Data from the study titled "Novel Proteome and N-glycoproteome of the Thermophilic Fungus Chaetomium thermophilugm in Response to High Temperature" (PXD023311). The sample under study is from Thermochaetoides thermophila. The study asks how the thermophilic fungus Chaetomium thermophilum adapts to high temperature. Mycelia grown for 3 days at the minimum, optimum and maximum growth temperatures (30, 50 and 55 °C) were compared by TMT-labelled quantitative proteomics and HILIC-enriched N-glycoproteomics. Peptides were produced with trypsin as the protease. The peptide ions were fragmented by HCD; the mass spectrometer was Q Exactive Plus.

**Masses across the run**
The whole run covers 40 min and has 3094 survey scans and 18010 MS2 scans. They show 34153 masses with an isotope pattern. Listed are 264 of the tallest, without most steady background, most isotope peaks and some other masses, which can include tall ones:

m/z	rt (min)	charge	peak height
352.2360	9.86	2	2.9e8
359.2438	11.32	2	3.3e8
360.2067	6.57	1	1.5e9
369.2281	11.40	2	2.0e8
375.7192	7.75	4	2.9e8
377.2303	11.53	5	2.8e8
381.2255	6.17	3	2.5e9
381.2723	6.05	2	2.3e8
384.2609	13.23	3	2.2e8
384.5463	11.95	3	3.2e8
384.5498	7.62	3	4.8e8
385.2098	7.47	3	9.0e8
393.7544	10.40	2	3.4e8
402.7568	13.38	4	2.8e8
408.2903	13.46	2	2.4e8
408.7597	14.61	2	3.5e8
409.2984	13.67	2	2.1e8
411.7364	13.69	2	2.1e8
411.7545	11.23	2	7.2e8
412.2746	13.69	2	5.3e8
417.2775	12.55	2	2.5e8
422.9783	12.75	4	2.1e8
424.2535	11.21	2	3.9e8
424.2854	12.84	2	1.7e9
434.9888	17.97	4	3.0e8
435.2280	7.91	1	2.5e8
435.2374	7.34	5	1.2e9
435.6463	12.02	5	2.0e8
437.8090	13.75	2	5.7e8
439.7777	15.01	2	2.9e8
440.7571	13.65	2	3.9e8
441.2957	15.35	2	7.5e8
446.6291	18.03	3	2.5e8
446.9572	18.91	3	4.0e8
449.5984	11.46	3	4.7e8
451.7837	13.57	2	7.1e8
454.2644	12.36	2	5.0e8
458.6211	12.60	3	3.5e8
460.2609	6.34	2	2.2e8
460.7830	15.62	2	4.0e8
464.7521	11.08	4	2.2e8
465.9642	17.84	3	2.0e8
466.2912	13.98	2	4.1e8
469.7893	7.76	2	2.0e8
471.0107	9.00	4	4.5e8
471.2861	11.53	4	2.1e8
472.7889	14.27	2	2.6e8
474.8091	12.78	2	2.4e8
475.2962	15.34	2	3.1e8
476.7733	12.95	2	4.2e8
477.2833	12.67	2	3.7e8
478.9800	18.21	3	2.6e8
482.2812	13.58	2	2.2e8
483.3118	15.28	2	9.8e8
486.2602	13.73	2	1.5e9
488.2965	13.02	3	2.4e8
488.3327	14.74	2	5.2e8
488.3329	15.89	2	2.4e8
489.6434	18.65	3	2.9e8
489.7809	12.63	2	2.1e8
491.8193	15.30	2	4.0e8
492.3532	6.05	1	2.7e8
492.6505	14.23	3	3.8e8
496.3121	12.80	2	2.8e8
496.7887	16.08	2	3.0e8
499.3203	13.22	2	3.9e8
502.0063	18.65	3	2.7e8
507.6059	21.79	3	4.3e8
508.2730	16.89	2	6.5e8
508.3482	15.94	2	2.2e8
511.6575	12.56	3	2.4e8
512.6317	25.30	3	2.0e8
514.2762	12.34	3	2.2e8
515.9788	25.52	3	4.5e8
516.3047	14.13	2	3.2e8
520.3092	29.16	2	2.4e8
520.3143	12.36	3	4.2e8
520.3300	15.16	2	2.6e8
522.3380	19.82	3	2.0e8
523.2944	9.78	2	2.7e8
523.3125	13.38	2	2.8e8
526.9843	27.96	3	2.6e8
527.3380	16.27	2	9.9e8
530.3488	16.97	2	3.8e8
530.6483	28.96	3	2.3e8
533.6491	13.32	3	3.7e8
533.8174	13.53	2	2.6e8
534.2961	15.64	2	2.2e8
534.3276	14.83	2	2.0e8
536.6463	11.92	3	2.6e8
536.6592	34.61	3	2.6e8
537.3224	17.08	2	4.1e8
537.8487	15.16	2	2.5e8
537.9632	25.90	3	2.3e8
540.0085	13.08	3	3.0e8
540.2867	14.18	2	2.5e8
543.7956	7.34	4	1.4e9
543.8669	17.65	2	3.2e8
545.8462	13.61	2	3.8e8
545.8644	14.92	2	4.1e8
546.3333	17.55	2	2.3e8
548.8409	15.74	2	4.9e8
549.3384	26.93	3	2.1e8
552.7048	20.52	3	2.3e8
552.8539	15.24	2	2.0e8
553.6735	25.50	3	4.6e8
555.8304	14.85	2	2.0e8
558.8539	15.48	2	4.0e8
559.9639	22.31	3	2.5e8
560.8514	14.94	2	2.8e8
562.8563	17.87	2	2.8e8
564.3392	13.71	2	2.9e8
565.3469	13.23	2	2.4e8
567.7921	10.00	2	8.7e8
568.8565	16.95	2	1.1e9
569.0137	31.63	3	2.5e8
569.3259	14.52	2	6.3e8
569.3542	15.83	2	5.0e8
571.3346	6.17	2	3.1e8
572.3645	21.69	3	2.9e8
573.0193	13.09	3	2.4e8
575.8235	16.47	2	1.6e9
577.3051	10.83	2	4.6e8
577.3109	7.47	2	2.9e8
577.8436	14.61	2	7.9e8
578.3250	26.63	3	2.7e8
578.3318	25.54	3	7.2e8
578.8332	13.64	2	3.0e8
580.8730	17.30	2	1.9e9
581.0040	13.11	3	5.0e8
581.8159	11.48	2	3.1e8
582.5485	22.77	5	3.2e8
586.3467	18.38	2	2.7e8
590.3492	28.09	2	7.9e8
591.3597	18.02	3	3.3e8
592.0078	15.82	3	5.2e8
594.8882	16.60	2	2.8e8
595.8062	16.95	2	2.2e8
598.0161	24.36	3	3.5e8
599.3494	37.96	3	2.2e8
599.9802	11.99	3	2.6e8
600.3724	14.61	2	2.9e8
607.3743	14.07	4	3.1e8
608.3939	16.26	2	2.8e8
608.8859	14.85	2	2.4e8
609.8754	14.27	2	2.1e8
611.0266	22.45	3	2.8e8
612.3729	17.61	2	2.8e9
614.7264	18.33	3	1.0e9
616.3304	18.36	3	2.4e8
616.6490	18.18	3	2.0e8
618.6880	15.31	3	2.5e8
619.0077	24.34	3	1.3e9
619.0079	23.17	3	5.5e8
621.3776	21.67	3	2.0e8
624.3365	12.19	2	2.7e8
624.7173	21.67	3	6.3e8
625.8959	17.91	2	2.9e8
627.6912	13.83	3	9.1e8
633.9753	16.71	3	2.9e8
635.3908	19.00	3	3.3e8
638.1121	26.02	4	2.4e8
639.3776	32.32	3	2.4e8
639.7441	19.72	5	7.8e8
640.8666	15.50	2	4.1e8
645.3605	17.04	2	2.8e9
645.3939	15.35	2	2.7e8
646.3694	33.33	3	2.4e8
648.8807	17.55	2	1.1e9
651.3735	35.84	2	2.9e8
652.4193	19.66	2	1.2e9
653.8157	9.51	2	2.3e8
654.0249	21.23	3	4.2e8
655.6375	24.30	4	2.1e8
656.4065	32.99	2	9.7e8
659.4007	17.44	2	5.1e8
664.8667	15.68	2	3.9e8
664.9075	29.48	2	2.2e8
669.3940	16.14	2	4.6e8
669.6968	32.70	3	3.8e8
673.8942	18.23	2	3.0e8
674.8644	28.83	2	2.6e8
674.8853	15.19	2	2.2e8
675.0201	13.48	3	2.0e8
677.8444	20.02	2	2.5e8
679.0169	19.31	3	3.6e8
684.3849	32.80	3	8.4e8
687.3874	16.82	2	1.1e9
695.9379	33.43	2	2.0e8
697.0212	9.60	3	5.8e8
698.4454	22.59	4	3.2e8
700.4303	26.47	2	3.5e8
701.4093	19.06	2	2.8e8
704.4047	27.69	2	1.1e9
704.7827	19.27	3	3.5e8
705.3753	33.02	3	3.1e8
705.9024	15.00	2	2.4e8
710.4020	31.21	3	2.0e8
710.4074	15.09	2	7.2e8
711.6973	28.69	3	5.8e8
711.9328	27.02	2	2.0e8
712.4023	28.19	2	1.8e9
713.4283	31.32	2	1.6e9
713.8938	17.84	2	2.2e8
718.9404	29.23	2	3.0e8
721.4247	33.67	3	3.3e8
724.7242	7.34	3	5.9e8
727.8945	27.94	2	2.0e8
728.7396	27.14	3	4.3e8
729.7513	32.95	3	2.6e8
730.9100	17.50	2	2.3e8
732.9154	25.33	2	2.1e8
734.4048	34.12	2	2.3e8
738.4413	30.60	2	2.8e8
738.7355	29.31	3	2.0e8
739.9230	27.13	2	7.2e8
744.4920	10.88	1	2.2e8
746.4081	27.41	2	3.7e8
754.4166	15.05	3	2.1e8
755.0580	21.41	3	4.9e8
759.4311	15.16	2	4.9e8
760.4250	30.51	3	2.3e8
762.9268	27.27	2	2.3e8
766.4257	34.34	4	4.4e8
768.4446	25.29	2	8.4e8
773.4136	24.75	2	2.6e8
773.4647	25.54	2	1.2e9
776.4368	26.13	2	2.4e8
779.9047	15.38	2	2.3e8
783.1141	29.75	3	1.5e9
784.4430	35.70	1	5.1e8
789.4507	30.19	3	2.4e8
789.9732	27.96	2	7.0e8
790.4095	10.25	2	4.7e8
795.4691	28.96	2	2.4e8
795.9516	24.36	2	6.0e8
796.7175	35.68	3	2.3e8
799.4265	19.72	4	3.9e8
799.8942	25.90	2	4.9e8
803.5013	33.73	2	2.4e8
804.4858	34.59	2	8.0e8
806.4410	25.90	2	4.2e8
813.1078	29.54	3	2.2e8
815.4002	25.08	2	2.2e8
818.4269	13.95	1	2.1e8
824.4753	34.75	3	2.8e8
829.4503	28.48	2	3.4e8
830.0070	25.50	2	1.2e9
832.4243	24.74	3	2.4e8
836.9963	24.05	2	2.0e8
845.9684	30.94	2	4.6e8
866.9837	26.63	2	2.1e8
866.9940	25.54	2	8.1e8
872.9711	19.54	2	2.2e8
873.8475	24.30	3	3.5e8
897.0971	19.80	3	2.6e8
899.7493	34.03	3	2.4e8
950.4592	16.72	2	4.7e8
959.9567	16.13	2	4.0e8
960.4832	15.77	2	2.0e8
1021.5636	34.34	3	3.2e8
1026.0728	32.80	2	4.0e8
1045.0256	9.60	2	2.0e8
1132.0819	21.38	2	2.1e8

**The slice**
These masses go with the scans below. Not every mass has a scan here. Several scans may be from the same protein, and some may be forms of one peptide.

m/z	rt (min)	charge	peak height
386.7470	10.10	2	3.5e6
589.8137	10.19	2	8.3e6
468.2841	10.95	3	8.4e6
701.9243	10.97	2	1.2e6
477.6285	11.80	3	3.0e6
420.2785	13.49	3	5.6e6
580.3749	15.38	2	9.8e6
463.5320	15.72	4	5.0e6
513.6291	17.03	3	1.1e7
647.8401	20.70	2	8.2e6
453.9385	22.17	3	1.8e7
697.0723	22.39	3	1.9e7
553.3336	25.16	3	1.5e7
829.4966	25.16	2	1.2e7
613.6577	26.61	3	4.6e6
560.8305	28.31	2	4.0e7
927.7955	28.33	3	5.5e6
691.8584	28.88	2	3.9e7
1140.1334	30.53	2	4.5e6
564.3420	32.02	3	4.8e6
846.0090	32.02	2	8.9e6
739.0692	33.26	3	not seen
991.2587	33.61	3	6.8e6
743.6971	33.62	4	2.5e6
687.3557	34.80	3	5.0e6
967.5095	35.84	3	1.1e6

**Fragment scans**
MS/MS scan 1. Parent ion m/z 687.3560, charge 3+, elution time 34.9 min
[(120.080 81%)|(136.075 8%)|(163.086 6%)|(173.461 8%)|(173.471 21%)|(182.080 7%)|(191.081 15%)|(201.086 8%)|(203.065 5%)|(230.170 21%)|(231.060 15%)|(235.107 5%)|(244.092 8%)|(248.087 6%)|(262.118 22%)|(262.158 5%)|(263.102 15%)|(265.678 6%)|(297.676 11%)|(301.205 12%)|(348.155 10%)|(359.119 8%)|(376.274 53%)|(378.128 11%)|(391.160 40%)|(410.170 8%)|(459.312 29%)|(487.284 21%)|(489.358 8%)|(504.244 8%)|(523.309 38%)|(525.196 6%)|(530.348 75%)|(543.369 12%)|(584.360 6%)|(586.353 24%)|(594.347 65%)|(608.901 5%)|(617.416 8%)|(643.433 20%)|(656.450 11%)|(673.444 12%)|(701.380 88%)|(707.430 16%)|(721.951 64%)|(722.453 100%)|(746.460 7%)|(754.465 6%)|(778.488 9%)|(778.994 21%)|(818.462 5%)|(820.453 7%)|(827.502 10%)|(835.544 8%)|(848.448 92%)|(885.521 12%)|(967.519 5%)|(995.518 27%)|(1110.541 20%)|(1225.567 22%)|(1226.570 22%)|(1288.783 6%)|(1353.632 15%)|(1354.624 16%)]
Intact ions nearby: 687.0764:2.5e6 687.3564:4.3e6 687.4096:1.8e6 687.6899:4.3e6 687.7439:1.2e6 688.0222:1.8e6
Peak identities:
376.274  y1 +K[TMT6plex]
523.309  y2 +M[Oxidation]
262.158  y2++
594.347  y3 +A
297.676  y3++
707.430  y4 +L
301.205  b1 +[TMT6plex]-A
487.284  b2 +W
586.353  b3 +V
701.380  b4 +D
848.448  b5 +F
995.518  b6 +F
1110.541  b7 +D
1225.567  b8 +D
1353.632  b9 +Q
459.312  y2-CH4SO
530.348  y3-CH4SO
265.678  y3-CH4SO++
643.433  y4-CH4SO
818.462  y5-NH3
820.453  a5
967.519  a6
203.065  internal DD-CO
231.060  internal DD
235.107  internal DF-CO
244.092  internal DQ
263.102  internal DF
359.119  internal DDQ
378.128  internal FDD
410.170  internal DFF
525.196  internal DFFD
120.080  imm. F
230.170  tag ion
1226.570  b8 isotope
1354.624  b9 isotope
Putative peptide: [TMT6plex]-AWVDFFDDQLAM[Oxidation]K[TMT6plex]
ID confidence: high
Protein: MGS207 protein (CTHT_0003080, G0RZI5, Chaetomium thermophilum)

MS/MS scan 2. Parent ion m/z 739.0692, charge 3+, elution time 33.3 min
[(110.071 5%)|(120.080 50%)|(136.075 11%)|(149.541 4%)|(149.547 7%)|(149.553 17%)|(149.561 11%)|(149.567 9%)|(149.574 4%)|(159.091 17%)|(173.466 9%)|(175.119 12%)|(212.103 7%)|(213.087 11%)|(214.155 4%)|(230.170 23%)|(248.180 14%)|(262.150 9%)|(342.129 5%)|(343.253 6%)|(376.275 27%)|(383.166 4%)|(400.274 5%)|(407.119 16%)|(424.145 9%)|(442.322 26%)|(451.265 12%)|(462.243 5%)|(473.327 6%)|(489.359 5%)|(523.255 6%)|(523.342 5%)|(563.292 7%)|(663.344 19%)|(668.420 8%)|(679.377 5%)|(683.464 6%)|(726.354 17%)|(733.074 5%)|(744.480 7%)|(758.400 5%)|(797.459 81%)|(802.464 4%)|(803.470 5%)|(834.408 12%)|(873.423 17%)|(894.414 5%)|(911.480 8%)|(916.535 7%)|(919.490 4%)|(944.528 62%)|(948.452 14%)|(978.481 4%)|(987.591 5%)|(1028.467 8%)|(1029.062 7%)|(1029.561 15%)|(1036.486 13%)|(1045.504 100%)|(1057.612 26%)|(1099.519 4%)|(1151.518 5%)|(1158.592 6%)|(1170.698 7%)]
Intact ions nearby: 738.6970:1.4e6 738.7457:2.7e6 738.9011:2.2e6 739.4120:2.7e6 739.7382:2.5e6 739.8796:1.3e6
Peak identities:
175.119  y1 +R
451.265  y3 +YL
663.344  y5 +PD
834.408  y7 +GN
948.452  y8 +N
1045.504  y9 +P
523.255  y9++
1158.592  y10 +L
343.253  b1 +[TMT6plex]-I
442.322  b2 +V
668.420  b4 +PE
797.459  b5 +E
944.528  b6 +F
1057.612  b7 +L
1170.698  b8 +L
916.535  a6
212.103  internal PN
213.087  internal PD
383.166  internal PNGN
120.080  imm. F
136.075  imm. Y
230.170  tag ion
Putative peptide: [TMT6plex]-IVPEEFLLPNGNPDYLR
ID confidence: high
Protein: Threonine dehydratase (CTHT_0048140, G0SAX5, Chaetomium thermophilum)

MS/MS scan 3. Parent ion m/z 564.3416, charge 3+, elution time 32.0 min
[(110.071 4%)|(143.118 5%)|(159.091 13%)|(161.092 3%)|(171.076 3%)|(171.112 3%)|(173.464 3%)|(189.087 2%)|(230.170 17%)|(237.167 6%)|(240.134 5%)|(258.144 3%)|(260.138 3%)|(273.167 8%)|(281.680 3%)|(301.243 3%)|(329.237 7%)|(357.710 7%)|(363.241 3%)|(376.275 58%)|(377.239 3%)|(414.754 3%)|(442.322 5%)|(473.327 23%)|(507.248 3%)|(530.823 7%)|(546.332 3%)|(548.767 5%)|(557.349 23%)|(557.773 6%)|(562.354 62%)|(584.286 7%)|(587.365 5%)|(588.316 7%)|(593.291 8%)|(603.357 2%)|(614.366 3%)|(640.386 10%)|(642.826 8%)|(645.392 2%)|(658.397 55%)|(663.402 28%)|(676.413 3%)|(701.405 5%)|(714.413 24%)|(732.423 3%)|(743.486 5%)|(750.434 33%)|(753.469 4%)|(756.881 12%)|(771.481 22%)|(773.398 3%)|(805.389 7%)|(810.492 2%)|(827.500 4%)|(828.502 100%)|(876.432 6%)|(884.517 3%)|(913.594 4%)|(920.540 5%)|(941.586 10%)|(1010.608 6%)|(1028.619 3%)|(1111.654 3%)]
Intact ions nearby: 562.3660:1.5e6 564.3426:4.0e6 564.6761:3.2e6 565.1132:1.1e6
Peak identities:
376.275  y1 +K[TMT6plex]
562.354  y2 +W
281.680  y2++
663.402  y3 +T
750.434  y4 +S
920.540  y6 +GL
329.237  b1 +[TMT6plex]-V
442.322  b2 +I
557.349  b3 +D
658.397  b4 +T
771.481  b5 +L
828.502  b6 +G
941.586  b7 +L
1028.619  b8 +S
273.167  y2-NH3++
645.392  y3-H2O
732.423  y4-H2O
640.386  b4-H2O
753.469  b5-H2O
810.492  b6-H2O
1010.608  b8-H2O
1111.654  b9-H2O
301.243  a1
743.486  a5
913.594  a7
143.118  internal LG-CO
161.092  internal ST-CO
171.076  internal ST-H2O
171.112  internal LG
189.087  internal ST
240.134  internal GLS-H2O
258.144  internal GLS
159.091  imm. W
230.170  tag ion
Putative peptide: [TMT6plex]-VIDTLGLSTWK[TMT6plex]
ID confidence: high
Protein: Carboxypeptidase M14A (CTHT_0018930, G0S2Y4, Chaetomium thermophilum)

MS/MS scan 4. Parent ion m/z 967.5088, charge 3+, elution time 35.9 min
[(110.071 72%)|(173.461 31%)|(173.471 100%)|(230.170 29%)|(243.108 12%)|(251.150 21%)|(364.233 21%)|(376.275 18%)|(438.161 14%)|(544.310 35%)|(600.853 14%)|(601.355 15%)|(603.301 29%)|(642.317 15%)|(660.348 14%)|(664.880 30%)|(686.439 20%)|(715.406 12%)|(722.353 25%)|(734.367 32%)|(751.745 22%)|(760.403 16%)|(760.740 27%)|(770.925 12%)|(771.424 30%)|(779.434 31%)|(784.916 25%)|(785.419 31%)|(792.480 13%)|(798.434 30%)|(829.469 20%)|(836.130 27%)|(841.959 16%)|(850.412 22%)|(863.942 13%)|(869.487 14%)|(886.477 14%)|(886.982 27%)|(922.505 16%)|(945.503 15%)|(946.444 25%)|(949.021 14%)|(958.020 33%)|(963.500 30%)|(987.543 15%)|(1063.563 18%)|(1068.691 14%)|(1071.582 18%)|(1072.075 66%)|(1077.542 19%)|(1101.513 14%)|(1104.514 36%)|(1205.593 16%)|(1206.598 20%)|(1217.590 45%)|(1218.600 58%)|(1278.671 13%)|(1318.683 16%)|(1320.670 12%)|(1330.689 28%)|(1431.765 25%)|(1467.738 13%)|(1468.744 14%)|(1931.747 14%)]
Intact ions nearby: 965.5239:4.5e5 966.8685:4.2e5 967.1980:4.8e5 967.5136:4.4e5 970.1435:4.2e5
Peak identities:
734.367  y6
946.444  y8 +PN[Deamidated]
1104.514  y10 +GT
1217.590  y11 +L
1330.689  y12 +I
1467.738  y13 +H
722.353  b4
850.412  b5 +Q
963.500  b6 +L
1077.542  b7 +N
1205.593  b8 +Q
1318.683  b9 +I
1431.765  b10 +L
784.916  b11++ +H
364.233  internal ILH
110.071  imm. H
230.170  tag ion
785.419  b11++ isotope
1206.598  b8 isotope
1218.600  y11 isotope
1468.744  y13 isotope
Putative peptide: [TMT6plex]-DYVDQLNQILHILGTPN[Deamidated]EETLSR at M+2
ID confidence: medium
Protein: Mitogen-activated protein kinase (CTHT_0063880, G0SEI6, Chaetomium thermophilum), if the peptide is right

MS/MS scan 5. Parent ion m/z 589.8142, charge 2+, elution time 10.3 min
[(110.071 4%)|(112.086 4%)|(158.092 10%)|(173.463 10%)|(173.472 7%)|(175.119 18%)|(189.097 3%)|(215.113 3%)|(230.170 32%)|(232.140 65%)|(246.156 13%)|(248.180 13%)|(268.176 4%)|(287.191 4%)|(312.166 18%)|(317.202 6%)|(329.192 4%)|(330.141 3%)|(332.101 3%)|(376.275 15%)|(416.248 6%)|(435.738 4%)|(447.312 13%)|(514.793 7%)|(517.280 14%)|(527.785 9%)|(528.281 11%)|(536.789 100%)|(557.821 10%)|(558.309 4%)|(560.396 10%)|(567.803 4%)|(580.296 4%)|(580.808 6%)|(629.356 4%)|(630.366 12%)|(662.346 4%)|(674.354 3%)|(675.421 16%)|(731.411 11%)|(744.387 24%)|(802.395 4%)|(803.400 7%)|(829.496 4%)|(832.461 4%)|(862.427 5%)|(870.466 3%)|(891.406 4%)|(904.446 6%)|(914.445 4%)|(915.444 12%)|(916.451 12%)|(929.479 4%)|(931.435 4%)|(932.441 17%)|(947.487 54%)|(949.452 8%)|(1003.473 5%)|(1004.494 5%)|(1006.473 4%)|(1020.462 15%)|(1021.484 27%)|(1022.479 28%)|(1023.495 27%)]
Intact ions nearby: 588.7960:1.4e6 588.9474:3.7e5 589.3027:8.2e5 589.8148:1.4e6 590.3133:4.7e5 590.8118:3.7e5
Peak identities:
175.119  y1 +R
232.140  y2 +G
662.346  y6
862.427  y8 +AE
317.202  b1 +[TMT6plex]-S
517.280  b3 +AE
630.366  b4 +L
731.411  b5 +T
832.461  b6 +T
947.487  b7 +D
158.092  y1-NH3
215.113  y2-NH3
330.141  y3-NH3
929.479  b7-H2O
580.808  prec-H2O++
112.086  imm. R-NH3
230.170  tag ion
Putative peptide: [TMT6plex]-SAELTTDGR
ID confidence: high
Protein: Putative oxysterol binding protein (CTHT_0051110, G0SDA8, Chaetomium thermophilum)

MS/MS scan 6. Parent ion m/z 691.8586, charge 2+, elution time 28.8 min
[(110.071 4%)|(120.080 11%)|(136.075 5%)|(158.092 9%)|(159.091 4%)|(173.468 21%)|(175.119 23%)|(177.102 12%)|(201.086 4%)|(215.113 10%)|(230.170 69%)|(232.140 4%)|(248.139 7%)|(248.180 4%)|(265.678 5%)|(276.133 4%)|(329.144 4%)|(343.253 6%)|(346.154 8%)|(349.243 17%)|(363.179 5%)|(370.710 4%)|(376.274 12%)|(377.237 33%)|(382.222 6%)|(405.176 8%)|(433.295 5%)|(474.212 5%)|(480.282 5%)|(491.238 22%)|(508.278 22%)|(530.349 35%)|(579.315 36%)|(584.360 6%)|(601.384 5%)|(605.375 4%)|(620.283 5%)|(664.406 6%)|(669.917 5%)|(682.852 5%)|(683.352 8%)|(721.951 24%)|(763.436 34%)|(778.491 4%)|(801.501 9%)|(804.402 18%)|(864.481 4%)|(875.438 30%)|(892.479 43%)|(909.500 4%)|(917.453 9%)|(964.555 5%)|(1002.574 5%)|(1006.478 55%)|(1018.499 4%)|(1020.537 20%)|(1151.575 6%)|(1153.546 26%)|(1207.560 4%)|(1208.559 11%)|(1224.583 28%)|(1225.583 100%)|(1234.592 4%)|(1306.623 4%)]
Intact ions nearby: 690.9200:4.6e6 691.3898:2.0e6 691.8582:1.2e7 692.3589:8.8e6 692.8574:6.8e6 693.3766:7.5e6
Peak identities:
175.119  y1 +R
232.140  y2 +G
363.179  y3 +M
491.238  y4 +Q
620.283  y5 +E
804.402  y7 +IA
875.438  y8 +A
1006.478  y9 +M
377.237  b1 +[TMT6plex]-F
508.278  b2 +M
579.315  b3 +A
763.436  b5 +IA
892.479  b6 +E
1020.537  b7 +Q
1151.575  b8 +M
158.092  y1-NH3
215.113  y2-NH3
346.154  y3-NH3
474.212  y4-NH3
349.243  a1
480.282  a2
864.481  a6
682.852  prec-H2O++
201.086  internal AE
329.144  internal AEQ
120.080  imm. F
230.170  tag ion
683.352  prec-H2O++ isotope
Putative peptide: [TMT6plex]-FMAIAEQMGR
ID confidence: high
Protein: Putative oxysterol binding protein (CTHT_0051110, G0SDA8, Chaetomium thermophilum)

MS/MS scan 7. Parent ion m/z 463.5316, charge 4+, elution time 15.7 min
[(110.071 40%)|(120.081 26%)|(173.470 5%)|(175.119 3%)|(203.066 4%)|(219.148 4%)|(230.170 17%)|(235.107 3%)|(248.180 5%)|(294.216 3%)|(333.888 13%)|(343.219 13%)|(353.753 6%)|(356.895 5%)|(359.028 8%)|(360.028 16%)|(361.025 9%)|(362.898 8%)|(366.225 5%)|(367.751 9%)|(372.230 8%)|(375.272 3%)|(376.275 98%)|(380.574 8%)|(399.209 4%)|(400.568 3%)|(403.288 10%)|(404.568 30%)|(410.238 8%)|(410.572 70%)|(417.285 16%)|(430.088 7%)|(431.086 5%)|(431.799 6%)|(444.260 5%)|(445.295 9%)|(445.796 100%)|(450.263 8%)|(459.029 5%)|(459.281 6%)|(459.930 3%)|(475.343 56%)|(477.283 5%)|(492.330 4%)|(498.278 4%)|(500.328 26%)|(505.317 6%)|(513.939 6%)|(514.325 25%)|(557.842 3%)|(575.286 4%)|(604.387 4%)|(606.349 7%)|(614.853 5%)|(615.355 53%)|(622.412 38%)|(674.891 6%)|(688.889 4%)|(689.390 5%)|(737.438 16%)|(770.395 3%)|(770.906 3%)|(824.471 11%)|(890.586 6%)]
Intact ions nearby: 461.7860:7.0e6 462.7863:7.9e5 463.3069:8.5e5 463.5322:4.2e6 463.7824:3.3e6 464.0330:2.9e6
Peak identities:
376.275  y1 +K[TMT6plex]
475.343  y2 +V
622.412  y3 +F
737.438  y4 +D
824.471  y5 +S
294.216  b1++ +[TMT6plex]-K[TMT6plex]
367.751  b2++ +F
417.285  b3++ +V
890.586  b4 +G
445.796  b4++
514.325  b5++ +H
343.219  b5+++
557.842  b6++ +S
372.230  b6+++
615.355  b7++ +D
410.572  b7+++
688.889  b8++ +F
505.317  b5-H2O++
606.349  b7-H2O++
459.029  prec-H2O++++
203.066  internal SD
110.071  imm. H
120.081  imm. F
230.170  tag ion
459.281  prec-H2O++++ isotope
689.390  b8++ isotope
Putative peptide: [TMT6plex]-K[TMT6plex]FVGHSDFVK[TMT6plex]
ID confidence: high
Protein: Putative transcriptional repressor protein (CTHT_0005420, G0RY49, Chaetomium thermophilum)

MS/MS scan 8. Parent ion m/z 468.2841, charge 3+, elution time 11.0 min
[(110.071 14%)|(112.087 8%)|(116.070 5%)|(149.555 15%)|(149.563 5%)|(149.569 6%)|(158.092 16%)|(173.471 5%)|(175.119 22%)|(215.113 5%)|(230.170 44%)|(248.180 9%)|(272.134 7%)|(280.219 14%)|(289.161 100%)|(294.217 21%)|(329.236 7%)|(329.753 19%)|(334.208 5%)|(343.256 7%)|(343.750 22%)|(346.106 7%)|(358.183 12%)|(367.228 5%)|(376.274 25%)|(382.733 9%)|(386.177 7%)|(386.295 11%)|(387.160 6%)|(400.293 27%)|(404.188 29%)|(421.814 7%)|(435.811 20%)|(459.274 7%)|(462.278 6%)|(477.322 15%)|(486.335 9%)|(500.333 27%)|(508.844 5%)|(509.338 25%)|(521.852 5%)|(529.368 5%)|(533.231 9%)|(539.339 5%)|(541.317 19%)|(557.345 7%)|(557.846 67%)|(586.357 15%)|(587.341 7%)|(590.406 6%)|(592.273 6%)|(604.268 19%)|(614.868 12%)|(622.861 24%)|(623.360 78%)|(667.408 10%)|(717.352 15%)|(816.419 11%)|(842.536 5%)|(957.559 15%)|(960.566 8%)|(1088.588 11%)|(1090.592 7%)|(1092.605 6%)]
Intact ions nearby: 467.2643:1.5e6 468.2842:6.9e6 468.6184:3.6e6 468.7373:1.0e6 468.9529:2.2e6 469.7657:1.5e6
Peak identities:
175.119  y1 +R
289.161  y3 +GG
404.188  y4 +N[Deamidated]
533.231  y5 +E
604.268  y6 +A
717.352  y7 +L
816.419  y8 +V
294.217  b1++ +[TMT6plex]-K[TMT6plex]
343.750  b2++ +V
400.293  b3++ +L
435.811  b4++ +A
500.333  b5++ +E
557.846  b6++ +N[Deamidated]
586.357  b7++ +G
614.868  b8++ +G
158.092  y1-NH3
215.113  y2-NH3
272.134  y3-NH3
386.177  y4-H2O
387.160  y4-NH3
462.278  prec-H2O+++
112.087  imm. R-NH3
230.170  tag ion
Putative peptide: [TMT6plex]-K[TMT6plex]VLAEN[Deamidated]GGR
ID confidence: high
Protein: Fe2OG dioxygenase domain-containing protein (CTHT_0058300, G0SCS9, Chaetomium thermophilum)

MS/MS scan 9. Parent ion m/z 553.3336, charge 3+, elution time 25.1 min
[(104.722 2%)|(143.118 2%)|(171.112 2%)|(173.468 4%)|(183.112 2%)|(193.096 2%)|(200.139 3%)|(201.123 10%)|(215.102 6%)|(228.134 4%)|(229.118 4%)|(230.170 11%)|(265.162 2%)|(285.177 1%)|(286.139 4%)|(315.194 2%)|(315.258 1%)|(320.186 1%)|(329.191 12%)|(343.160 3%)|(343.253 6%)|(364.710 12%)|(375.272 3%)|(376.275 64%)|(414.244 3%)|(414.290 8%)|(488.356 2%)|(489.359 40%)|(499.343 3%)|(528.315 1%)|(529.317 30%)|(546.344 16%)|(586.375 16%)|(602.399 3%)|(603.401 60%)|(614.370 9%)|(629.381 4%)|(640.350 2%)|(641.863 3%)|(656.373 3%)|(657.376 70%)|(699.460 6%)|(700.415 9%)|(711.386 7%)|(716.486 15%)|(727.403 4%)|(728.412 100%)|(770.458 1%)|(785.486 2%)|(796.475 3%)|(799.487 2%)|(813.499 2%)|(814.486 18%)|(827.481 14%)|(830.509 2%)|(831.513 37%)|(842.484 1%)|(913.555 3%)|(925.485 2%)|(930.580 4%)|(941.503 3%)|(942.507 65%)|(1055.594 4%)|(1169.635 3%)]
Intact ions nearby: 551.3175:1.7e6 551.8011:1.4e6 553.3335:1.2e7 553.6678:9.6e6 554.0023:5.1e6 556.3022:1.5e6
Peak identities:
376.275  y1 +K[TMT6plex]
489.359  y2 +L
603.401  y3 +N
716.486  y4 +L
831.513  y5 +D
930.580  y6 +V
343.253  b1 +[TMT6plex]-L
414.290  b2 +A
529.317  b3 +D
657.376  b4 +Q
728.412  b5 +A
827.481  b6 +V
942.507  b7 +D
1055.594  b8 +L
1169.635  b9 +N
586.375  y3-NH3
699.460  y4-NH3
813.499  y5-H2O
814.486  y5-NH3
913.555  y6-NH3
640.350  b4-NH3
711.386  b5-NH3
925.485  b7-NH3
315.258  a1
629.381  a4
700.415  a5
799.487  a6
143.118  internal AV-CO
171.112  internal AV
200.139  internal LN-CO
201.123  internal DL-CO
215.102  internal VD
228.134  internal LN
229.118  internal DL
286.139  internal AVD
343.160  internal DLN
230.170  tag ion
Putative peptide: [TMT6plex]-LADQAVDLNLK[TMT6plex]
ID confidence: high
Protein: Ubiquitin-like modifier-activating enzyme ATG7 (CTHT_0052280, G0SDM2, Chaetomium thermophilum)

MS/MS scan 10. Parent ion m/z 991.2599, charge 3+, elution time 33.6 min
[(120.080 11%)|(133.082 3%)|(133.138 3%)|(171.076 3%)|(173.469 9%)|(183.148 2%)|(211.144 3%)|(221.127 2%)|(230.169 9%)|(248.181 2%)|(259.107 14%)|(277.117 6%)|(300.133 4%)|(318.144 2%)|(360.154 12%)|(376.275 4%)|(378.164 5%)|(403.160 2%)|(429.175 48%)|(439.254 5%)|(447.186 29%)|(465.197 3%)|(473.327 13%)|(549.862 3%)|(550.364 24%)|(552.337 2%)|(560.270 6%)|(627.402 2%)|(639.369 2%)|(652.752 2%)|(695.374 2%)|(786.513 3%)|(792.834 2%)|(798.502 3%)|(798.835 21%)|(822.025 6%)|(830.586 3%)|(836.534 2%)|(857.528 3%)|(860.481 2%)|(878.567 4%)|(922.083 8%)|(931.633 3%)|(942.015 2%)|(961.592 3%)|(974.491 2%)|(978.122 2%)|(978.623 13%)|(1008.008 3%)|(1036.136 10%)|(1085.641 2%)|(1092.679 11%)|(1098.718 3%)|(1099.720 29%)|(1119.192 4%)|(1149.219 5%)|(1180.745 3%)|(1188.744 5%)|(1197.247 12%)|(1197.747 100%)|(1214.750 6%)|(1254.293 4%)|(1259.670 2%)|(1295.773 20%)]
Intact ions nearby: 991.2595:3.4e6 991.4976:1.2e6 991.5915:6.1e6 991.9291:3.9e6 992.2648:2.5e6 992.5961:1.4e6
Peak identities:
376.275  y1 +K[TMT6plex]
473.327  y2 +P
830.586  y3 +K[TMT6plex]
931.633  y4 +T
1099.720  y6 +PA
550.364  y6++
1214.750  y7 +D
786.513  y8++ +K[TMT6plex]
822.025  y9++ +A
878.567  y10++ +L
922.083  y11++ +S
978.623  y12++ +L
1036.136  y13++ +D
1092.679  y14++ +L
1149.219  y15++ +I
1197.747  y16++ +P
1254.293  y17++ +I
277.117  b2 +[Acetyl]-SF
378.164  b3 +T
465.197  b4 +S
1188.744  y16-H2O++
259.107  b2-H2O
360.154  b3-H2O
447.186  b4-H2O
560.270  b5-H2O
183.148  internal IP-CO
211.144  internal IP
439.254  internal PILD
552.337  internal PILDL
627.402  internal PATK[TMT6plex]
639.369  internal PILDLS
120.080  imm. F
230.169  tag ion
Putative peptide: [Acetyl]-SFTSIPILDLSLAK[TMT6plex]DPATK[TMT6plex]PK[TMT6plex]
ID confidence: high
Protein: Fe2OG dioxygenase domain-containing protein (CTHT_0058300, G0SCS9, Chaetomium thermophilum)

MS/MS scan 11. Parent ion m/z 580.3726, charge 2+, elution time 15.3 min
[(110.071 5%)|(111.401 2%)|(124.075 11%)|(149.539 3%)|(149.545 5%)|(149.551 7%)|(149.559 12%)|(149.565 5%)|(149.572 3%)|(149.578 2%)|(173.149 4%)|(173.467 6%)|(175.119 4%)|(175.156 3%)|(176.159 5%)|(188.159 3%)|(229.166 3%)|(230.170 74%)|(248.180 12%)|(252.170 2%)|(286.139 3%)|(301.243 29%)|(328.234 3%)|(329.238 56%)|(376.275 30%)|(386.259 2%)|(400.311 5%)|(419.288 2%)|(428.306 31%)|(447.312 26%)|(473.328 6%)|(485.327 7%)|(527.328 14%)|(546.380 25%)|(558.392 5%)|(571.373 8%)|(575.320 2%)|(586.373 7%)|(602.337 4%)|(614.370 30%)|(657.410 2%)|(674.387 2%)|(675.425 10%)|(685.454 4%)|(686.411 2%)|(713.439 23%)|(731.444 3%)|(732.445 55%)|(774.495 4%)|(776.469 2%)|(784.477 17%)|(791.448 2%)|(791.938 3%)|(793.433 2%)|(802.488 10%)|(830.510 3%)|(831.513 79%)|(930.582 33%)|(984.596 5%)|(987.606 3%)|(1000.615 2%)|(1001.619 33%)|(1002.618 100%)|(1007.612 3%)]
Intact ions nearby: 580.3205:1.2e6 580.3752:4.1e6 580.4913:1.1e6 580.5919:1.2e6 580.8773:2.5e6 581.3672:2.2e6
Peak identities:
376.275  y1 +K[TMT6plex]
447.312  y2 +A
546.380  y3 +V
675.425  y4 +E
732.445  y5 +G
831.513  y6 +V
329.238  b1 +[TMT6plex]-V
428.306  b2 +V
485.327  b3 +G
614.370  b4 +E
713.439  b5 +V
784.477  b6 +A
657.410  y4-H2O
301.243  a1
400.311  a2
586.373  a4
571.373  prec-H2O++
286.139  internal VGE
230.170  tag ion
Putative peptide: [TMT6plex]-VVGEVAK[TMT6plex]
ID confidence: high
Protein: Putative oxysterol binding protein (CTHT_0051110, G0SDA8, Chaetomium thermophilum)

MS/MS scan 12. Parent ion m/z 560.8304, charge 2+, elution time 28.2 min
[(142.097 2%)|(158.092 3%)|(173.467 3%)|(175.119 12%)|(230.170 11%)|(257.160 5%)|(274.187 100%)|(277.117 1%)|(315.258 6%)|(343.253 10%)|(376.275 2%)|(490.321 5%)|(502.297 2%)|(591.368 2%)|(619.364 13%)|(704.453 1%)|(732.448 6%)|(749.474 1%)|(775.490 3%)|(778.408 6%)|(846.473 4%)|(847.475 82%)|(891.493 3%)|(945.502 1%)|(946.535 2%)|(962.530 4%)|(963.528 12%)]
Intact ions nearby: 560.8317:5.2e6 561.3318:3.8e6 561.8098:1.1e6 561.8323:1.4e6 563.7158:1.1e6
Peak identities:
175.119  y1 +R
274.187  y2 +V
502.297  y4 +LD
778.408  y6 +FE
343.253  b1 +[TMT6plex]-I
490.321  b2 +F
619.364  b3 +E
732.448  b4 +L
847.475  b5 +D
946.535  b6 +V
158.092  y1-NH3
257.160  y2-NH3
315.258  a1
591.368  a3
704.453  a4
277.117  internal FE
230.170  tag ion
Putative peptide: [TMT6plex]-IFELDVR
ID confidence: high
Protein: Putative oxysterol binding protein (CTHT_0051110, G0SDA8, Chaetomium thermophilum)

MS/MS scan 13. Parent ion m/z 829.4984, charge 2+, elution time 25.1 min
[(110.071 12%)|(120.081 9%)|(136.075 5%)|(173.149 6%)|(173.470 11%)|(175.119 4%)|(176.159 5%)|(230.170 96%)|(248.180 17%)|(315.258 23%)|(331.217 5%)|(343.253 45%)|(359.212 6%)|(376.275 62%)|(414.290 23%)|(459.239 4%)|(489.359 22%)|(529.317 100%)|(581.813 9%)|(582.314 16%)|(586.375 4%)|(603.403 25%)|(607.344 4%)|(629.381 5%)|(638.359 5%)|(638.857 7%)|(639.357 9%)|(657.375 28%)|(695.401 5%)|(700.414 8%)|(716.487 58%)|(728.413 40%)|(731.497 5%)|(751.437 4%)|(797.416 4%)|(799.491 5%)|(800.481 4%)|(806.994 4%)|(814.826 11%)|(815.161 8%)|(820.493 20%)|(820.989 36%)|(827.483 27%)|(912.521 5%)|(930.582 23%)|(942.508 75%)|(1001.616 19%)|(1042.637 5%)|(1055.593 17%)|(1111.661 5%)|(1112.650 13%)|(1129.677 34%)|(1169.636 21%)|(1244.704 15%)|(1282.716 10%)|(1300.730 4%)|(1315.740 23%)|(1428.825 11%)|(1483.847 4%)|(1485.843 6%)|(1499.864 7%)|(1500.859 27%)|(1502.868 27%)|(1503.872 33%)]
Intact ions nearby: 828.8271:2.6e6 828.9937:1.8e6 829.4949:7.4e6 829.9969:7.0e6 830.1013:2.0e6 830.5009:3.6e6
The same neutral mass as scan 9, at another charge and at about the same time. The peaks in common include scan 9's b7, b8, b9, y1, y2, y3, y4 and y6.
Peak identities:
376.275  y1 +K[TMT6plex]
489.359  y2 +L
603.403  y3 +N
716.487  y4 +L
930.582  y6 +VD
1001.616  y7 +A
1129.677  y8 +Q
1244.704  y9 +D
1315.740  y10 +A
343.253  b1 +[TMT6plex]-L
414.290  b2 +A
529.317  b3 +D
657.375  b4 +Q
728.413  b5 +A
827.483  b6 +V
942.508  b7 +D
1055.593  b8 +L
1169.636  b9 +N
1282.716  b10 +L
586.375  y3-NH3
1111.661  y8-H2O
1112.650  y8-NH3
315.258  a1
629.381  a4
700.414  a5
799.491  a6
820.493  prec-H2O++
820.989  prec-NH3++
230.170  tag ion
Putative peptide: [TMT6plex]-LADQAVDLNLK[TMT6plex]
ID confidence: high
Protein: Ubiquitin-like modifier-activating enzyme ATG7 (CTHT_0052280, G0SDM2, Chaetomium thermophilum)

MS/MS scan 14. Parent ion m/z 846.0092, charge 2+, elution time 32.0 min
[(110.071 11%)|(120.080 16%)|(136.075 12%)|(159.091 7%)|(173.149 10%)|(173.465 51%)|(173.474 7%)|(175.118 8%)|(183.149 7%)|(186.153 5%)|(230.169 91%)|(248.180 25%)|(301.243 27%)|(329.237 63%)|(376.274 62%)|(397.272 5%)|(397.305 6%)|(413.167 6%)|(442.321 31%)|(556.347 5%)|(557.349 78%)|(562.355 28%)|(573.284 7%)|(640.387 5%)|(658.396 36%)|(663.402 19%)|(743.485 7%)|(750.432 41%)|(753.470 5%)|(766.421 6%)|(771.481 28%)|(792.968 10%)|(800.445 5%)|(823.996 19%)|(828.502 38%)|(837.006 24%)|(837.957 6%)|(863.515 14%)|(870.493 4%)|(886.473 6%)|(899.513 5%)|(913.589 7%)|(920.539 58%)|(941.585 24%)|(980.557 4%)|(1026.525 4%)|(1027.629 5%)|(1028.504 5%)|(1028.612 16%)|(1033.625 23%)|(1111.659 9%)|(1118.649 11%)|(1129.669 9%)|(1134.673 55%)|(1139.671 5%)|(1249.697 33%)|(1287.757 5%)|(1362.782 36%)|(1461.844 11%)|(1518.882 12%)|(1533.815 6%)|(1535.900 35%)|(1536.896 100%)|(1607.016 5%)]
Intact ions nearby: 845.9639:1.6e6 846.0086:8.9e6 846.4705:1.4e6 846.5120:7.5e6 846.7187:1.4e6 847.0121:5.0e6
Same neutral mass as scan 3, in a different charge state and at about the same time. Recurring here: that scan's b6, b7, b8, y1, y2, y3, y4 and y6.
Peak identities:
376.274  y1 +K[TMT6plex]
562.355  y2 +W
663.402  y3 +T
750.432  y4 +S
863.515  y5 +L
920.539  y6 +G
1033.625  y7 +L
1134.673  y8 +T
1249.697  y9 +D
1362.782  y10 +I
329.237  b1 +[TMT6plex]-V
442.321  b2 +I
557.349  b3 +D
658.396  b4 +T
771.481  b5 +L
828.502  b6 +G
941.585  b7 +L
1028.612  b8 +S
1129.669  b9 +T
640.387  b4-H2O
753.470  b5-H2O
1111.659  b9-H2O
301.243  a1
743.485  a5
913.589  a7
837.006  prec-H2O++
159.091  imm. W
230.169  tag ion
Putative peptide: [TMT6plex]-VIDTLGLSTWK[TMT6plex]
ID confidence: high
Protein: Carboxypeptidase M14A (CTHT_0018930, G0S2Y4, Chaetomium thermophilum)

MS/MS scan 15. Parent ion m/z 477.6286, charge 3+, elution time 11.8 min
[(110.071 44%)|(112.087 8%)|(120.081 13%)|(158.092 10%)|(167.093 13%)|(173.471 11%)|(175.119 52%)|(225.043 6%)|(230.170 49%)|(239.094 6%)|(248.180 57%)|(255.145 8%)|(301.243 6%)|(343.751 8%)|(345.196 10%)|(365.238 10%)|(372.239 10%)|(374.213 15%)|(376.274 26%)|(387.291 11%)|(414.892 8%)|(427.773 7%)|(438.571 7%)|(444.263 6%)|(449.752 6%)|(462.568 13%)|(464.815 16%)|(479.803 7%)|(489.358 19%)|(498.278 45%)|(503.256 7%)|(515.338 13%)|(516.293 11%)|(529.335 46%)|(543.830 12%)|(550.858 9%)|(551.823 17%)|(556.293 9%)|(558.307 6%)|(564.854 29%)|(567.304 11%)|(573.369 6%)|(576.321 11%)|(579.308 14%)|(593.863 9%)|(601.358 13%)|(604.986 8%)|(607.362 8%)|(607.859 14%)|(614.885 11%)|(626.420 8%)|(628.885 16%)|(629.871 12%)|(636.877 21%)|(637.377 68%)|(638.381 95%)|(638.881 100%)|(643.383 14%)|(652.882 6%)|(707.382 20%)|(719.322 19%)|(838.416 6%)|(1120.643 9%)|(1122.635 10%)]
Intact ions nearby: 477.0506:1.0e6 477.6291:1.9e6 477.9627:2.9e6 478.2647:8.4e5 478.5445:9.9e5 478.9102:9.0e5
Peak identities:
175.119  y1 +R
374.213  y3 +AQ
503.256  y4 +E
551.823  y7++ +K[TMT6plex]LE
343.751  b2++ +[TMT6plex]-VK[TMT6plex]
464.815  b4++ +LE
529.335  b5++ +E
564.854  b6++ +A
628.885  b7++ +Q
158.092  y1-NH3
301.243  a1
112.087  imm. R-NH3
230.170  tag ion
Putative peptide: [TMT6plex]-VK[TMT6plex]LEEAQR
ID confidence: high
Protein: Putative oxysterol binding protein (CTHT_0051110, G0SDA8, Chaetomium thermophilum)

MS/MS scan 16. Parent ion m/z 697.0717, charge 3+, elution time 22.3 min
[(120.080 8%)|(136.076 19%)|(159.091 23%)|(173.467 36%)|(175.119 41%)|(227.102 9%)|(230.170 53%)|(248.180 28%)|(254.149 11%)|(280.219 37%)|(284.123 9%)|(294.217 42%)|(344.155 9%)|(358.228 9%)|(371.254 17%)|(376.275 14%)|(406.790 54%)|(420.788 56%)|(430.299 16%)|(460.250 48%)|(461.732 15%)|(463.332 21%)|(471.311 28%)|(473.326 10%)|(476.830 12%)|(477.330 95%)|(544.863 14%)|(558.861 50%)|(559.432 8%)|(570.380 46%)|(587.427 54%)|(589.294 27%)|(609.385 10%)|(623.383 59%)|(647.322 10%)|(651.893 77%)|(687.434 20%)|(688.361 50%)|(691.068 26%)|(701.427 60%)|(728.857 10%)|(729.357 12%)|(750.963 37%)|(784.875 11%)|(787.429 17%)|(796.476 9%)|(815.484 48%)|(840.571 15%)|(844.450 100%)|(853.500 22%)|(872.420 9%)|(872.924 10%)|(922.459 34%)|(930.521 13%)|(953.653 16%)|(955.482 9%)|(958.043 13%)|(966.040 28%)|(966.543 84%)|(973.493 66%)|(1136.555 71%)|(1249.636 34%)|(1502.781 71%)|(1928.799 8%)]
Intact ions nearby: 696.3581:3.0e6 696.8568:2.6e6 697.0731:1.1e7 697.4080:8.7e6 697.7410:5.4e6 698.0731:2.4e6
Peak identities:
175.119  y1 +R
460.250  y4 +VGE
589.294  y5 +E
688.361  y6 +V
787.429  y7 +V
844.450  y8 +G
973.493  y9 +E
1136.555  y10 +Y
1249.636  y11 +L
1502.781  y14 +PGV
587.427  b1 +[TMT6plex]-K[TMT6plex]
294.217  b1++
371.254  b3++ +PG
840.571  b4 +V
420.788  b4++
953.653  b5 +L
477.330  b5++
558.861  b6++ +Y
623.383  b7++ +E
651.893  b8++ +G
701.427  b9++ +V
750.963  b10++ +V
815.484  b11++ +E
958.043  b14++ +VGE
344.155  y3-NH3
955.482  y9-H2O
559.432  a1
691.068  prec-H2O+++
254.149  internal PGV
136.076  imm. Y
230.170  tag ion
Putative peptide: [TMT6plex]-K[TMT6plex]PGVLYEGVVEVGER
ID confidence: high
Protein: Putative oxysterol binding protein (CTHT_0051110, G0SDA8, Chaetomium thermophilum)

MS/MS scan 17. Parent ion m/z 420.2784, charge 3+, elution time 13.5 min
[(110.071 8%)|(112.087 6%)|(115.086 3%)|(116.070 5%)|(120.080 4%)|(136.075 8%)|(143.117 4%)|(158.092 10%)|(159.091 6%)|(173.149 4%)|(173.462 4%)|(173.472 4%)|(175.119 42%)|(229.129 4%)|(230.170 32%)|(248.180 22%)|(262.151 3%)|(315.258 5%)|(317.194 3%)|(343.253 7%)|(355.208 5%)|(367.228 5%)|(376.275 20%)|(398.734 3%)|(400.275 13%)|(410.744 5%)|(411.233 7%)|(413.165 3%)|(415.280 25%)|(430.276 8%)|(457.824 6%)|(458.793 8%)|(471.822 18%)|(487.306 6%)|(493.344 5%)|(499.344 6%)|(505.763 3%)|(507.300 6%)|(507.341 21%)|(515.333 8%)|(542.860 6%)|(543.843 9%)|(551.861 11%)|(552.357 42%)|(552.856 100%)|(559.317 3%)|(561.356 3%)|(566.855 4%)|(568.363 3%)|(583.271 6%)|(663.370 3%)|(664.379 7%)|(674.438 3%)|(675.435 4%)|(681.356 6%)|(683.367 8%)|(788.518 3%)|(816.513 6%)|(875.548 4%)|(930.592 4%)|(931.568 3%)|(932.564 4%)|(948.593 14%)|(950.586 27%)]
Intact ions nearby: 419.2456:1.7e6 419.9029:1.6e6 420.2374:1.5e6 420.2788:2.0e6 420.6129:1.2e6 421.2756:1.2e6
Peak identities:
175.119  y1 +R
317.194  y3 +AA
430.276  y4 +I
559.317  y5 +E
458.793  y6++ +K[TMT6plex]
343.253  b1 +[TMT6plex]-I
415.280  b3++ +K[TMT6plex]E
471.822  b4++ +I
507.341  b5++ +A
542.860  b6++ +A
158.092  y1-NH3
229.129  y2-NH3
315.258  a1
112.087  imm. R-NH3
230.170  tag ion
Putative peptide: [TMT6plex]-IK[TMT6plex]EIAAR
ID confidence: high
Protein: Uncharacterized protein (CTHT_0045630, G0S9F0, Chaetomium thermophilum)

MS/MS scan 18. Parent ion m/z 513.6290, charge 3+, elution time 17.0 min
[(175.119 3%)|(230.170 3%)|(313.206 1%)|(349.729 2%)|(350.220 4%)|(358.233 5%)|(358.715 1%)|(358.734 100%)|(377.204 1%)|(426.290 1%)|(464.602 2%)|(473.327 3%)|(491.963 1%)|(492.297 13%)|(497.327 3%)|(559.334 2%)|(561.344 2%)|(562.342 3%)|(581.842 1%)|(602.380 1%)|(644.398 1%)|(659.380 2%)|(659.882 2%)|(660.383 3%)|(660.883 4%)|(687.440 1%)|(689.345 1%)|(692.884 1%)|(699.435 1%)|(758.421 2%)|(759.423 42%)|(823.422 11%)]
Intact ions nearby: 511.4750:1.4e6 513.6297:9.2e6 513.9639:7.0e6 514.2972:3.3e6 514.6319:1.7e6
Peak identities:
175.119  y1 +R
358.734  y4++ +PSK[TMT6plex]
581.842  y8++
377.204  b1 +[TMT6plex]-M[Oxidation]
823.422  b5
602.380  y3-NH3
699.435  y4-NH3
349.729  y4-H2O++
350.220  y4-NH3++
426.290  b2-CH4SO
497.327  b3-CH4SO
644.398  b4-CH4SO
759.423  b5-CH4SO
492.297  prec-CH4SO+++
230.170  tag ion
Putative peptide: [TMT6plex]-M[Oxidation]LAFDPSK[TMT6plex]R
ID confidence: fairly high
Protein: Mitogen-activated protein kinase (CTHT_0063880, G0SEI6, Chaetomium thermophilum)

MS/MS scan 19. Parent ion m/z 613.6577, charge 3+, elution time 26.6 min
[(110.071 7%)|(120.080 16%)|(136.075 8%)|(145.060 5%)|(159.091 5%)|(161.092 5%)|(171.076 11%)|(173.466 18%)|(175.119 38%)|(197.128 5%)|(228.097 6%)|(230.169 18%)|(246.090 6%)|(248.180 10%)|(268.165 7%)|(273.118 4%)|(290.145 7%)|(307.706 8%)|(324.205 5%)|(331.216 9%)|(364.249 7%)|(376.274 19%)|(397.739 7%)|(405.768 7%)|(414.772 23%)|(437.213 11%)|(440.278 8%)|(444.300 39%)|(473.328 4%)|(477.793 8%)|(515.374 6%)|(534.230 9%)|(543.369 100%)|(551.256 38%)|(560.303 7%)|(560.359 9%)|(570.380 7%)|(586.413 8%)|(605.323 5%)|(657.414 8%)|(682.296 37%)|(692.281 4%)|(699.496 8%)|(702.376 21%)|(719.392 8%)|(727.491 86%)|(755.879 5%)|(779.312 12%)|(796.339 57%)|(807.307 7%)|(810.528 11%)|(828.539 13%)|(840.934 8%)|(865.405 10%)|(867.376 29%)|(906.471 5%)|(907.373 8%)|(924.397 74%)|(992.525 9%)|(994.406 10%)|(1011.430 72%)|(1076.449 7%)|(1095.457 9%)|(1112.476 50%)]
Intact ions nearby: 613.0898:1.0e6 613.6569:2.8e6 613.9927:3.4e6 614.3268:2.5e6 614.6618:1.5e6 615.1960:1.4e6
Peak identities:
175.119  y1 +R
290.145  y2 +D
437.213  y3 +F
551.256  y4 +N
682.296  y5 +M
796.339  y6 +N
867.376  y7 +A
924.397  y8 +G
1011.430  y9 +S
1112.476  y10 +T
331.216  b1 +[TMT6plex]-T
444.300  b2 +L
543.369  b3 +V
727.491  b5 +AI
828.539  b6 +T
273.118  y2-NH3
534.230  y4-NH3
779.312  y6-NH3
907.373  y8-NH3
994.406  y9-NH3
1095.457  y10-NH3
810.528  b6-H2O
515.374  a3
699.496  a5
145.060  internal SG
246.090  internal NM
120.080  imm. F
230.169  tag ion
Putative peptide: [TMT6plex]-TLVAITSGANMNFDR
ID confidence: high
Protein: Threonine dehydratase (CTHT_0048140, G0SAX5, Chaetomium thermophilum)

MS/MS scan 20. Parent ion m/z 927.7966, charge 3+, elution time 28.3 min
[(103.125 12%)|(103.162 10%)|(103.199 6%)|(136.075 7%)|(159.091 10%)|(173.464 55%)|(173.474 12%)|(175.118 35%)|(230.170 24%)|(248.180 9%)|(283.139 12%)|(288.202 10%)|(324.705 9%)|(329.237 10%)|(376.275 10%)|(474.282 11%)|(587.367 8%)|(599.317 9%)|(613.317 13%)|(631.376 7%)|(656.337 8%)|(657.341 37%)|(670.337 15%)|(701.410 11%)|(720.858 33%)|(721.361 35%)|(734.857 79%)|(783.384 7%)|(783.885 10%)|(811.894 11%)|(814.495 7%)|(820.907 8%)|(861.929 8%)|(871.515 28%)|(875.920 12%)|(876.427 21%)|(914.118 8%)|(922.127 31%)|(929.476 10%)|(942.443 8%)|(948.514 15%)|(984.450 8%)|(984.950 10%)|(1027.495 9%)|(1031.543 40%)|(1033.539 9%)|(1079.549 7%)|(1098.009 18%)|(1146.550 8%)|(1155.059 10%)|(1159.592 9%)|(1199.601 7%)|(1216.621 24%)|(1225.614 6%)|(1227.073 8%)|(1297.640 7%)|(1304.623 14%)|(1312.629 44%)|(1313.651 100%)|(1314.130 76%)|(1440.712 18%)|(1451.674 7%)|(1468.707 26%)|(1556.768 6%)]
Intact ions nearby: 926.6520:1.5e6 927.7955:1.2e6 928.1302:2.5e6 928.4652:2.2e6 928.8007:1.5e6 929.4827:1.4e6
Peak identities:
175.118  y1 +R
288.202  y2 +I
474.282  y3 +W
587.367  y4 +L
701.410  y5 +N
814.495  y6 +L
871.515  y7 +G
1031.543  y8 +C[Carbamidomethyl]
1159.592  y9 +Q
1216.621  y10 +G
657.341  y11++ +P
1556.768  y14 +GGE
1227.073  y21++
329.237  b1 +[TMT6plex]-V
324.705  b3++ +YR
1225.614  b8
613.317  b8++
670.337  b10++ +GG
1468.707  b11 +E
734.857  b11++
783.384  b12++ +P
811.894  b13++ +G
875.920  b14++ +Q
984.450  b16++ +C[Carbamidomethyl]G
1098.009  b18++ +LN
1199.601  y10-NH3
631.376  b3-NH3
948.514  b6-NH3
1079.549  b7-NH3
1451.674  b11-NH3
1440.712  a11
922.127  prec-NH3+++
283.139  internal PGQ
136.075  imm. Y
159.091  imm. W
230.170  tag ion
783.885  b12++ isotope
876.427  b14++ isotope
984.950  b16++ isotope
Putative peptide: [TMT6plex]-VYRPYGMEGGEPGQC[Carbamidomethyl]GLNLWIR
ID confidence: high
Protein: Putative oxysterol binding protein (CTHT_0051110, G0SDA8, Chaetomium thermophilum)

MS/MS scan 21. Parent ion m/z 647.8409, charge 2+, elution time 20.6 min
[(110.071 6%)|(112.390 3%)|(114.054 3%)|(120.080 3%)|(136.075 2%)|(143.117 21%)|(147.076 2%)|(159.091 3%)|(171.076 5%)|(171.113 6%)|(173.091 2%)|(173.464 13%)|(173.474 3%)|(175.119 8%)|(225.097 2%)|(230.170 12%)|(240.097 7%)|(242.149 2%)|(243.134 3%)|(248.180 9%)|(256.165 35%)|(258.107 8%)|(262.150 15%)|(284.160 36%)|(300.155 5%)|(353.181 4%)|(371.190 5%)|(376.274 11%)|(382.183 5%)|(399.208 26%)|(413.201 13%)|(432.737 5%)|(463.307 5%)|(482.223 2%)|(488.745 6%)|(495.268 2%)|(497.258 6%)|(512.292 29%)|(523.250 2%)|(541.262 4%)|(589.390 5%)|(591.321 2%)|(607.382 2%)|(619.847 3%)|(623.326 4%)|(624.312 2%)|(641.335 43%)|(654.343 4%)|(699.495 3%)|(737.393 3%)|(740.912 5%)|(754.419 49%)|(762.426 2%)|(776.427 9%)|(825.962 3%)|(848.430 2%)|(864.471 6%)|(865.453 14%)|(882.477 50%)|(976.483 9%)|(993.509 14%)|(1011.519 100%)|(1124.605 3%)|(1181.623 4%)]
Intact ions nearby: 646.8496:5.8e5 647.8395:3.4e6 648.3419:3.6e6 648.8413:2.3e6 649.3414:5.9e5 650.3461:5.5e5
Peak identities:
175.119  y1 +R
262.150  y2 +S
399.208  y3 +H
512.292  y4 +I
641.335  y5 +E
754.419  y6 +L
882.477  y7 +Q
1011.519  y8 +E
1124.605  y9 +I
1181.623  y10 +G
591.321  y10++
114.054  b1 +[Acetyl]-A
171.076  b2 +G
284.160  b3 +I
413.201  b4 +E
541.262  b5 +Q
654.343  b6 +L
382.183  y3-NH3
495.268  y4-NH3
623.326  y5-H2O
624.312  y5-NH3
737.393  y6-NH3
864.471  y7-H2O
865.453  y7-NH3
432.737  y7-H2O++
993.509  y8-H2O
497.258  y8-H2O++
523.250  b5-H2O
256.165  a3
143.117  internal GI-CO
171.113  internal GI
225.097  internal HS
240.097  internal EQ-H2O
242.149  internal QL
243.134  internal IE
258.107  internal EQ
300.155  internal GIE
353.181  internal IEQ-H2O
371.190  internal IEQ
110.071  imm. H
Putative peptide: [Acetyl]-AGIEQLEIHSR
ID confidence: high
Protein: Putative oxysterol binding protein (CTHT_0051110, G0SDA8, Chaetomium thermophilum)

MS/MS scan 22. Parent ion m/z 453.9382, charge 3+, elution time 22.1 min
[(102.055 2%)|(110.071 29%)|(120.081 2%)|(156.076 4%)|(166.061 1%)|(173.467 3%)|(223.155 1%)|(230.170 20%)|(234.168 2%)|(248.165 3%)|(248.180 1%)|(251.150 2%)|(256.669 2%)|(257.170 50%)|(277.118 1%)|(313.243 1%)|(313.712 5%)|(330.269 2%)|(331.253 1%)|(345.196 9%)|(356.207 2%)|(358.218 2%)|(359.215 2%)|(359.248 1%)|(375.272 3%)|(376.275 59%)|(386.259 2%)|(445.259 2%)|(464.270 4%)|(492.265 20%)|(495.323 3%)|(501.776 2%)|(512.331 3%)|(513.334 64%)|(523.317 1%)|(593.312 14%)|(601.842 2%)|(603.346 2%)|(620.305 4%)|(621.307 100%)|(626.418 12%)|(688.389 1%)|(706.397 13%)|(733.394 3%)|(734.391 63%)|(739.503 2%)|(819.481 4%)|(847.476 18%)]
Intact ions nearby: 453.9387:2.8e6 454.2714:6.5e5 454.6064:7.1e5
Peak identities:
376.275  y1 +K[TMT6plex]
513.334  y2 +H
257.170  y2++
626.418  y3 +L
313.712  y3++
739.503  y4 +L
345.196  b1 +[TMT6plex]-D
492.265  b2 +F
621.307  b3 +E
734.391  b4 +L
847.476  b5 +L
359.248  y1-NH3
495.323  y2-H2O
464.270  a2
593.312  a3
706.397  a4
819.481  a5
223.155  internal LH-CO
251.150  internal LH
277.118  internal FE
102.055  imm. E
110.071  imm. H
120.081  imm. F
230.170  tag ion
Putative peptide: [TMT6plex]-DFELLHK[TMT6plex]
ID confidence: high
Protein: Ubiquitin-like modifier-activating enzyme ATG7 (CTHT_0052280, G0SDM2, Chaetomium thermophilum)

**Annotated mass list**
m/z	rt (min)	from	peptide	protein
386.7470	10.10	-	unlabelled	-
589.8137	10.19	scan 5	[TMT6plex]-SAELTTDGR	Putative oxysterol binding protein (G0SDA8)
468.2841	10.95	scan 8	[TMT6plex]-K[TMT6plex]VLAEN[Deamidated]GGR	Fe2OG dioxygenase domain-containing protein (G0SCS9)
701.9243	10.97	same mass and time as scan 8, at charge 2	[TMT6plex]-K[TMT6plex]VLAEN[Deamidated]GGR	Fe2OG dioxygenase domain-containing protein (G0SCS9)
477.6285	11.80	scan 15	[TMT6plex]-VK[TMT6plex]LEEAQR	Putative oxysterol binding protein (G0SDA8)
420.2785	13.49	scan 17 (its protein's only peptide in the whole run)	[TMT6plex]-IK[TMT6plex]EIAAR	Uncharacterized protein (G0S9F0) (rests on one peptide)
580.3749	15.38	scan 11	[TMT6plex]-VVGEVAK[TMT6plex]	Putative oxysterol binding protein (G0SDA8)
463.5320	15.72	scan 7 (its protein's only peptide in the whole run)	[TMT6plex]-K[TMT6plex]FVGHSDFVK[TMT6plex]	Putative transcriptional repressor protein (G0RY49) (rests on one peptide)
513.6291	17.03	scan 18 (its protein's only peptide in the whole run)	[TMT6plex]-M[Oxidation]LAFDPSK[TMT6plex]R	Mitogen-activated protein kinase (G0SEI6) (rests on one peptide)
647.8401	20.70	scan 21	[Acetyl]-AGIEQLEIHSR	Putative oxysterol binding protein (G0SDA8)
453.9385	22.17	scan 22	[TMT6plex]-DFELLHK[TMT6plex]	Ubiquitin-like modifier-activating enzyme ATG7 (G0SDM2)
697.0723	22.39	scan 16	[TMT6plex]-K[TMT6plex]PGVLYEGVVEVGER	Putative oxysterol binding protein (G0SDA8)
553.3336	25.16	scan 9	[TMT6plex]-LADQAVDLNLK[TMT6plex]	Ubiquitin-like modifier-activating enzyme ATG7 (G0SDM2)
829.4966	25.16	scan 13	[TMT6plex]-LADQAVDLNLK[TMT6plex]	Ubiquitin-like modifier-activating enzyme ATG7 (G0SDM2)
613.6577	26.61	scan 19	[TMT6plex]-TLVAITSGANMNFDR	Threonine dehydratase (G0SAX5)
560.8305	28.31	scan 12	[TMT6plex]-IFELDVR	Putative oxysterol binding protein (G0SDA8)
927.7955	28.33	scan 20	[TMT6plex]-VYRPYGMEGGEPGQC[Carbamidomethyl]GLNLWIR	Putative oxysterol binding protein (G0SDA8)
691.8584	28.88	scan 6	[TMT6plex]-FMAIAEQMGR	Putative oxysterol binding protein (G0SDA8)
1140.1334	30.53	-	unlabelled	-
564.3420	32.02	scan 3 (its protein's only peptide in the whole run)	[TMT6plex]-VIDTLGLSTWK[TMT6plex]	Carboxypeptidase M14A (G0S2Y4) (rests on one peptide)
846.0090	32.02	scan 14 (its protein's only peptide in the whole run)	[TMT6plex]-VIDTLGLSTWK[TMT6plex]	Carboxypeptidase M14A (G0S2Y4) (rests on one peptide)
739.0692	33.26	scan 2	[TMT6plex]-IVPEEFLLPNGNPDYLR	Threonine dehydratase (G0SAX5)
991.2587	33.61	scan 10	[Acetyl]-SFTSIPILDLSLAK[TMT6plex]DPATK[TMT6plex]PK[TMT6plex]	Fe2OG dioxygenase domain-containing protein (G0SCS9)
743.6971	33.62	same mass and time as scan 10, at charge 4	[Acetyl]-SFTSIPILDLSLAK[TMT6plex]DPATK[TMT6plex]PK[TMT6plex]	Fe2OG dioxygenase domain-containing protein (G0SCS9)
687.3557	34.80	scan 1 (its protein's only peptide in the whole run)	[TMT6plex]-AWVDFFDDQLAM[Oxidation]K[TMT6plex]	MGS207 protein (G0RZI5) (rests on one peptide)
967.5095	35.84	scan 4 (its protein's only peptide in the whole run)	[TMT6plex]-DYVDQLNQILHILGTPN[Deamidated]EETLSR at M+2 (uncertain)	Mitogen-activated protein kinase (G0SEI6), if the peptide is right (rests on one peptide)

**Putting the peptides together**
- Scans 2 and 19: 2 peptides of Threonine dehydratase (CTHT_0048140, G0SAX5, Chaetomium thermophilum). These scans cover residues 60-76 and 373-387 of its 583 residues.
- Scans 5, 6, 11, 12, 15, 16, 20 and 21: 8 peptides of Putative oxysterol binding protein (CTHT_0051110, G0SDA8, Chaetomium thermophilum). These scans cover residues 2-12, 807-815, 979-986, 1156-1177, 1259-1265, 1813-1822 and 2275-2296 of its 2394 residues.
- Scans 8 and 10: 2 peptides of Fe2OG dioxygenase domain-containing protein (CTHT_0058300, G0SCS9, Chaetomium thermophilum). These scans cover residues 2-22 and 309-317 of its 390 residues.
- Scans 9, 13 and 22: 2 peptides of Ubiquitin-like modifier-activating enzyme ATG7 (CTHT_0052280, G0SDM2, Chaetomium thermophilum). These scans cover residues 336-346 and 461-467 of its 699 residues.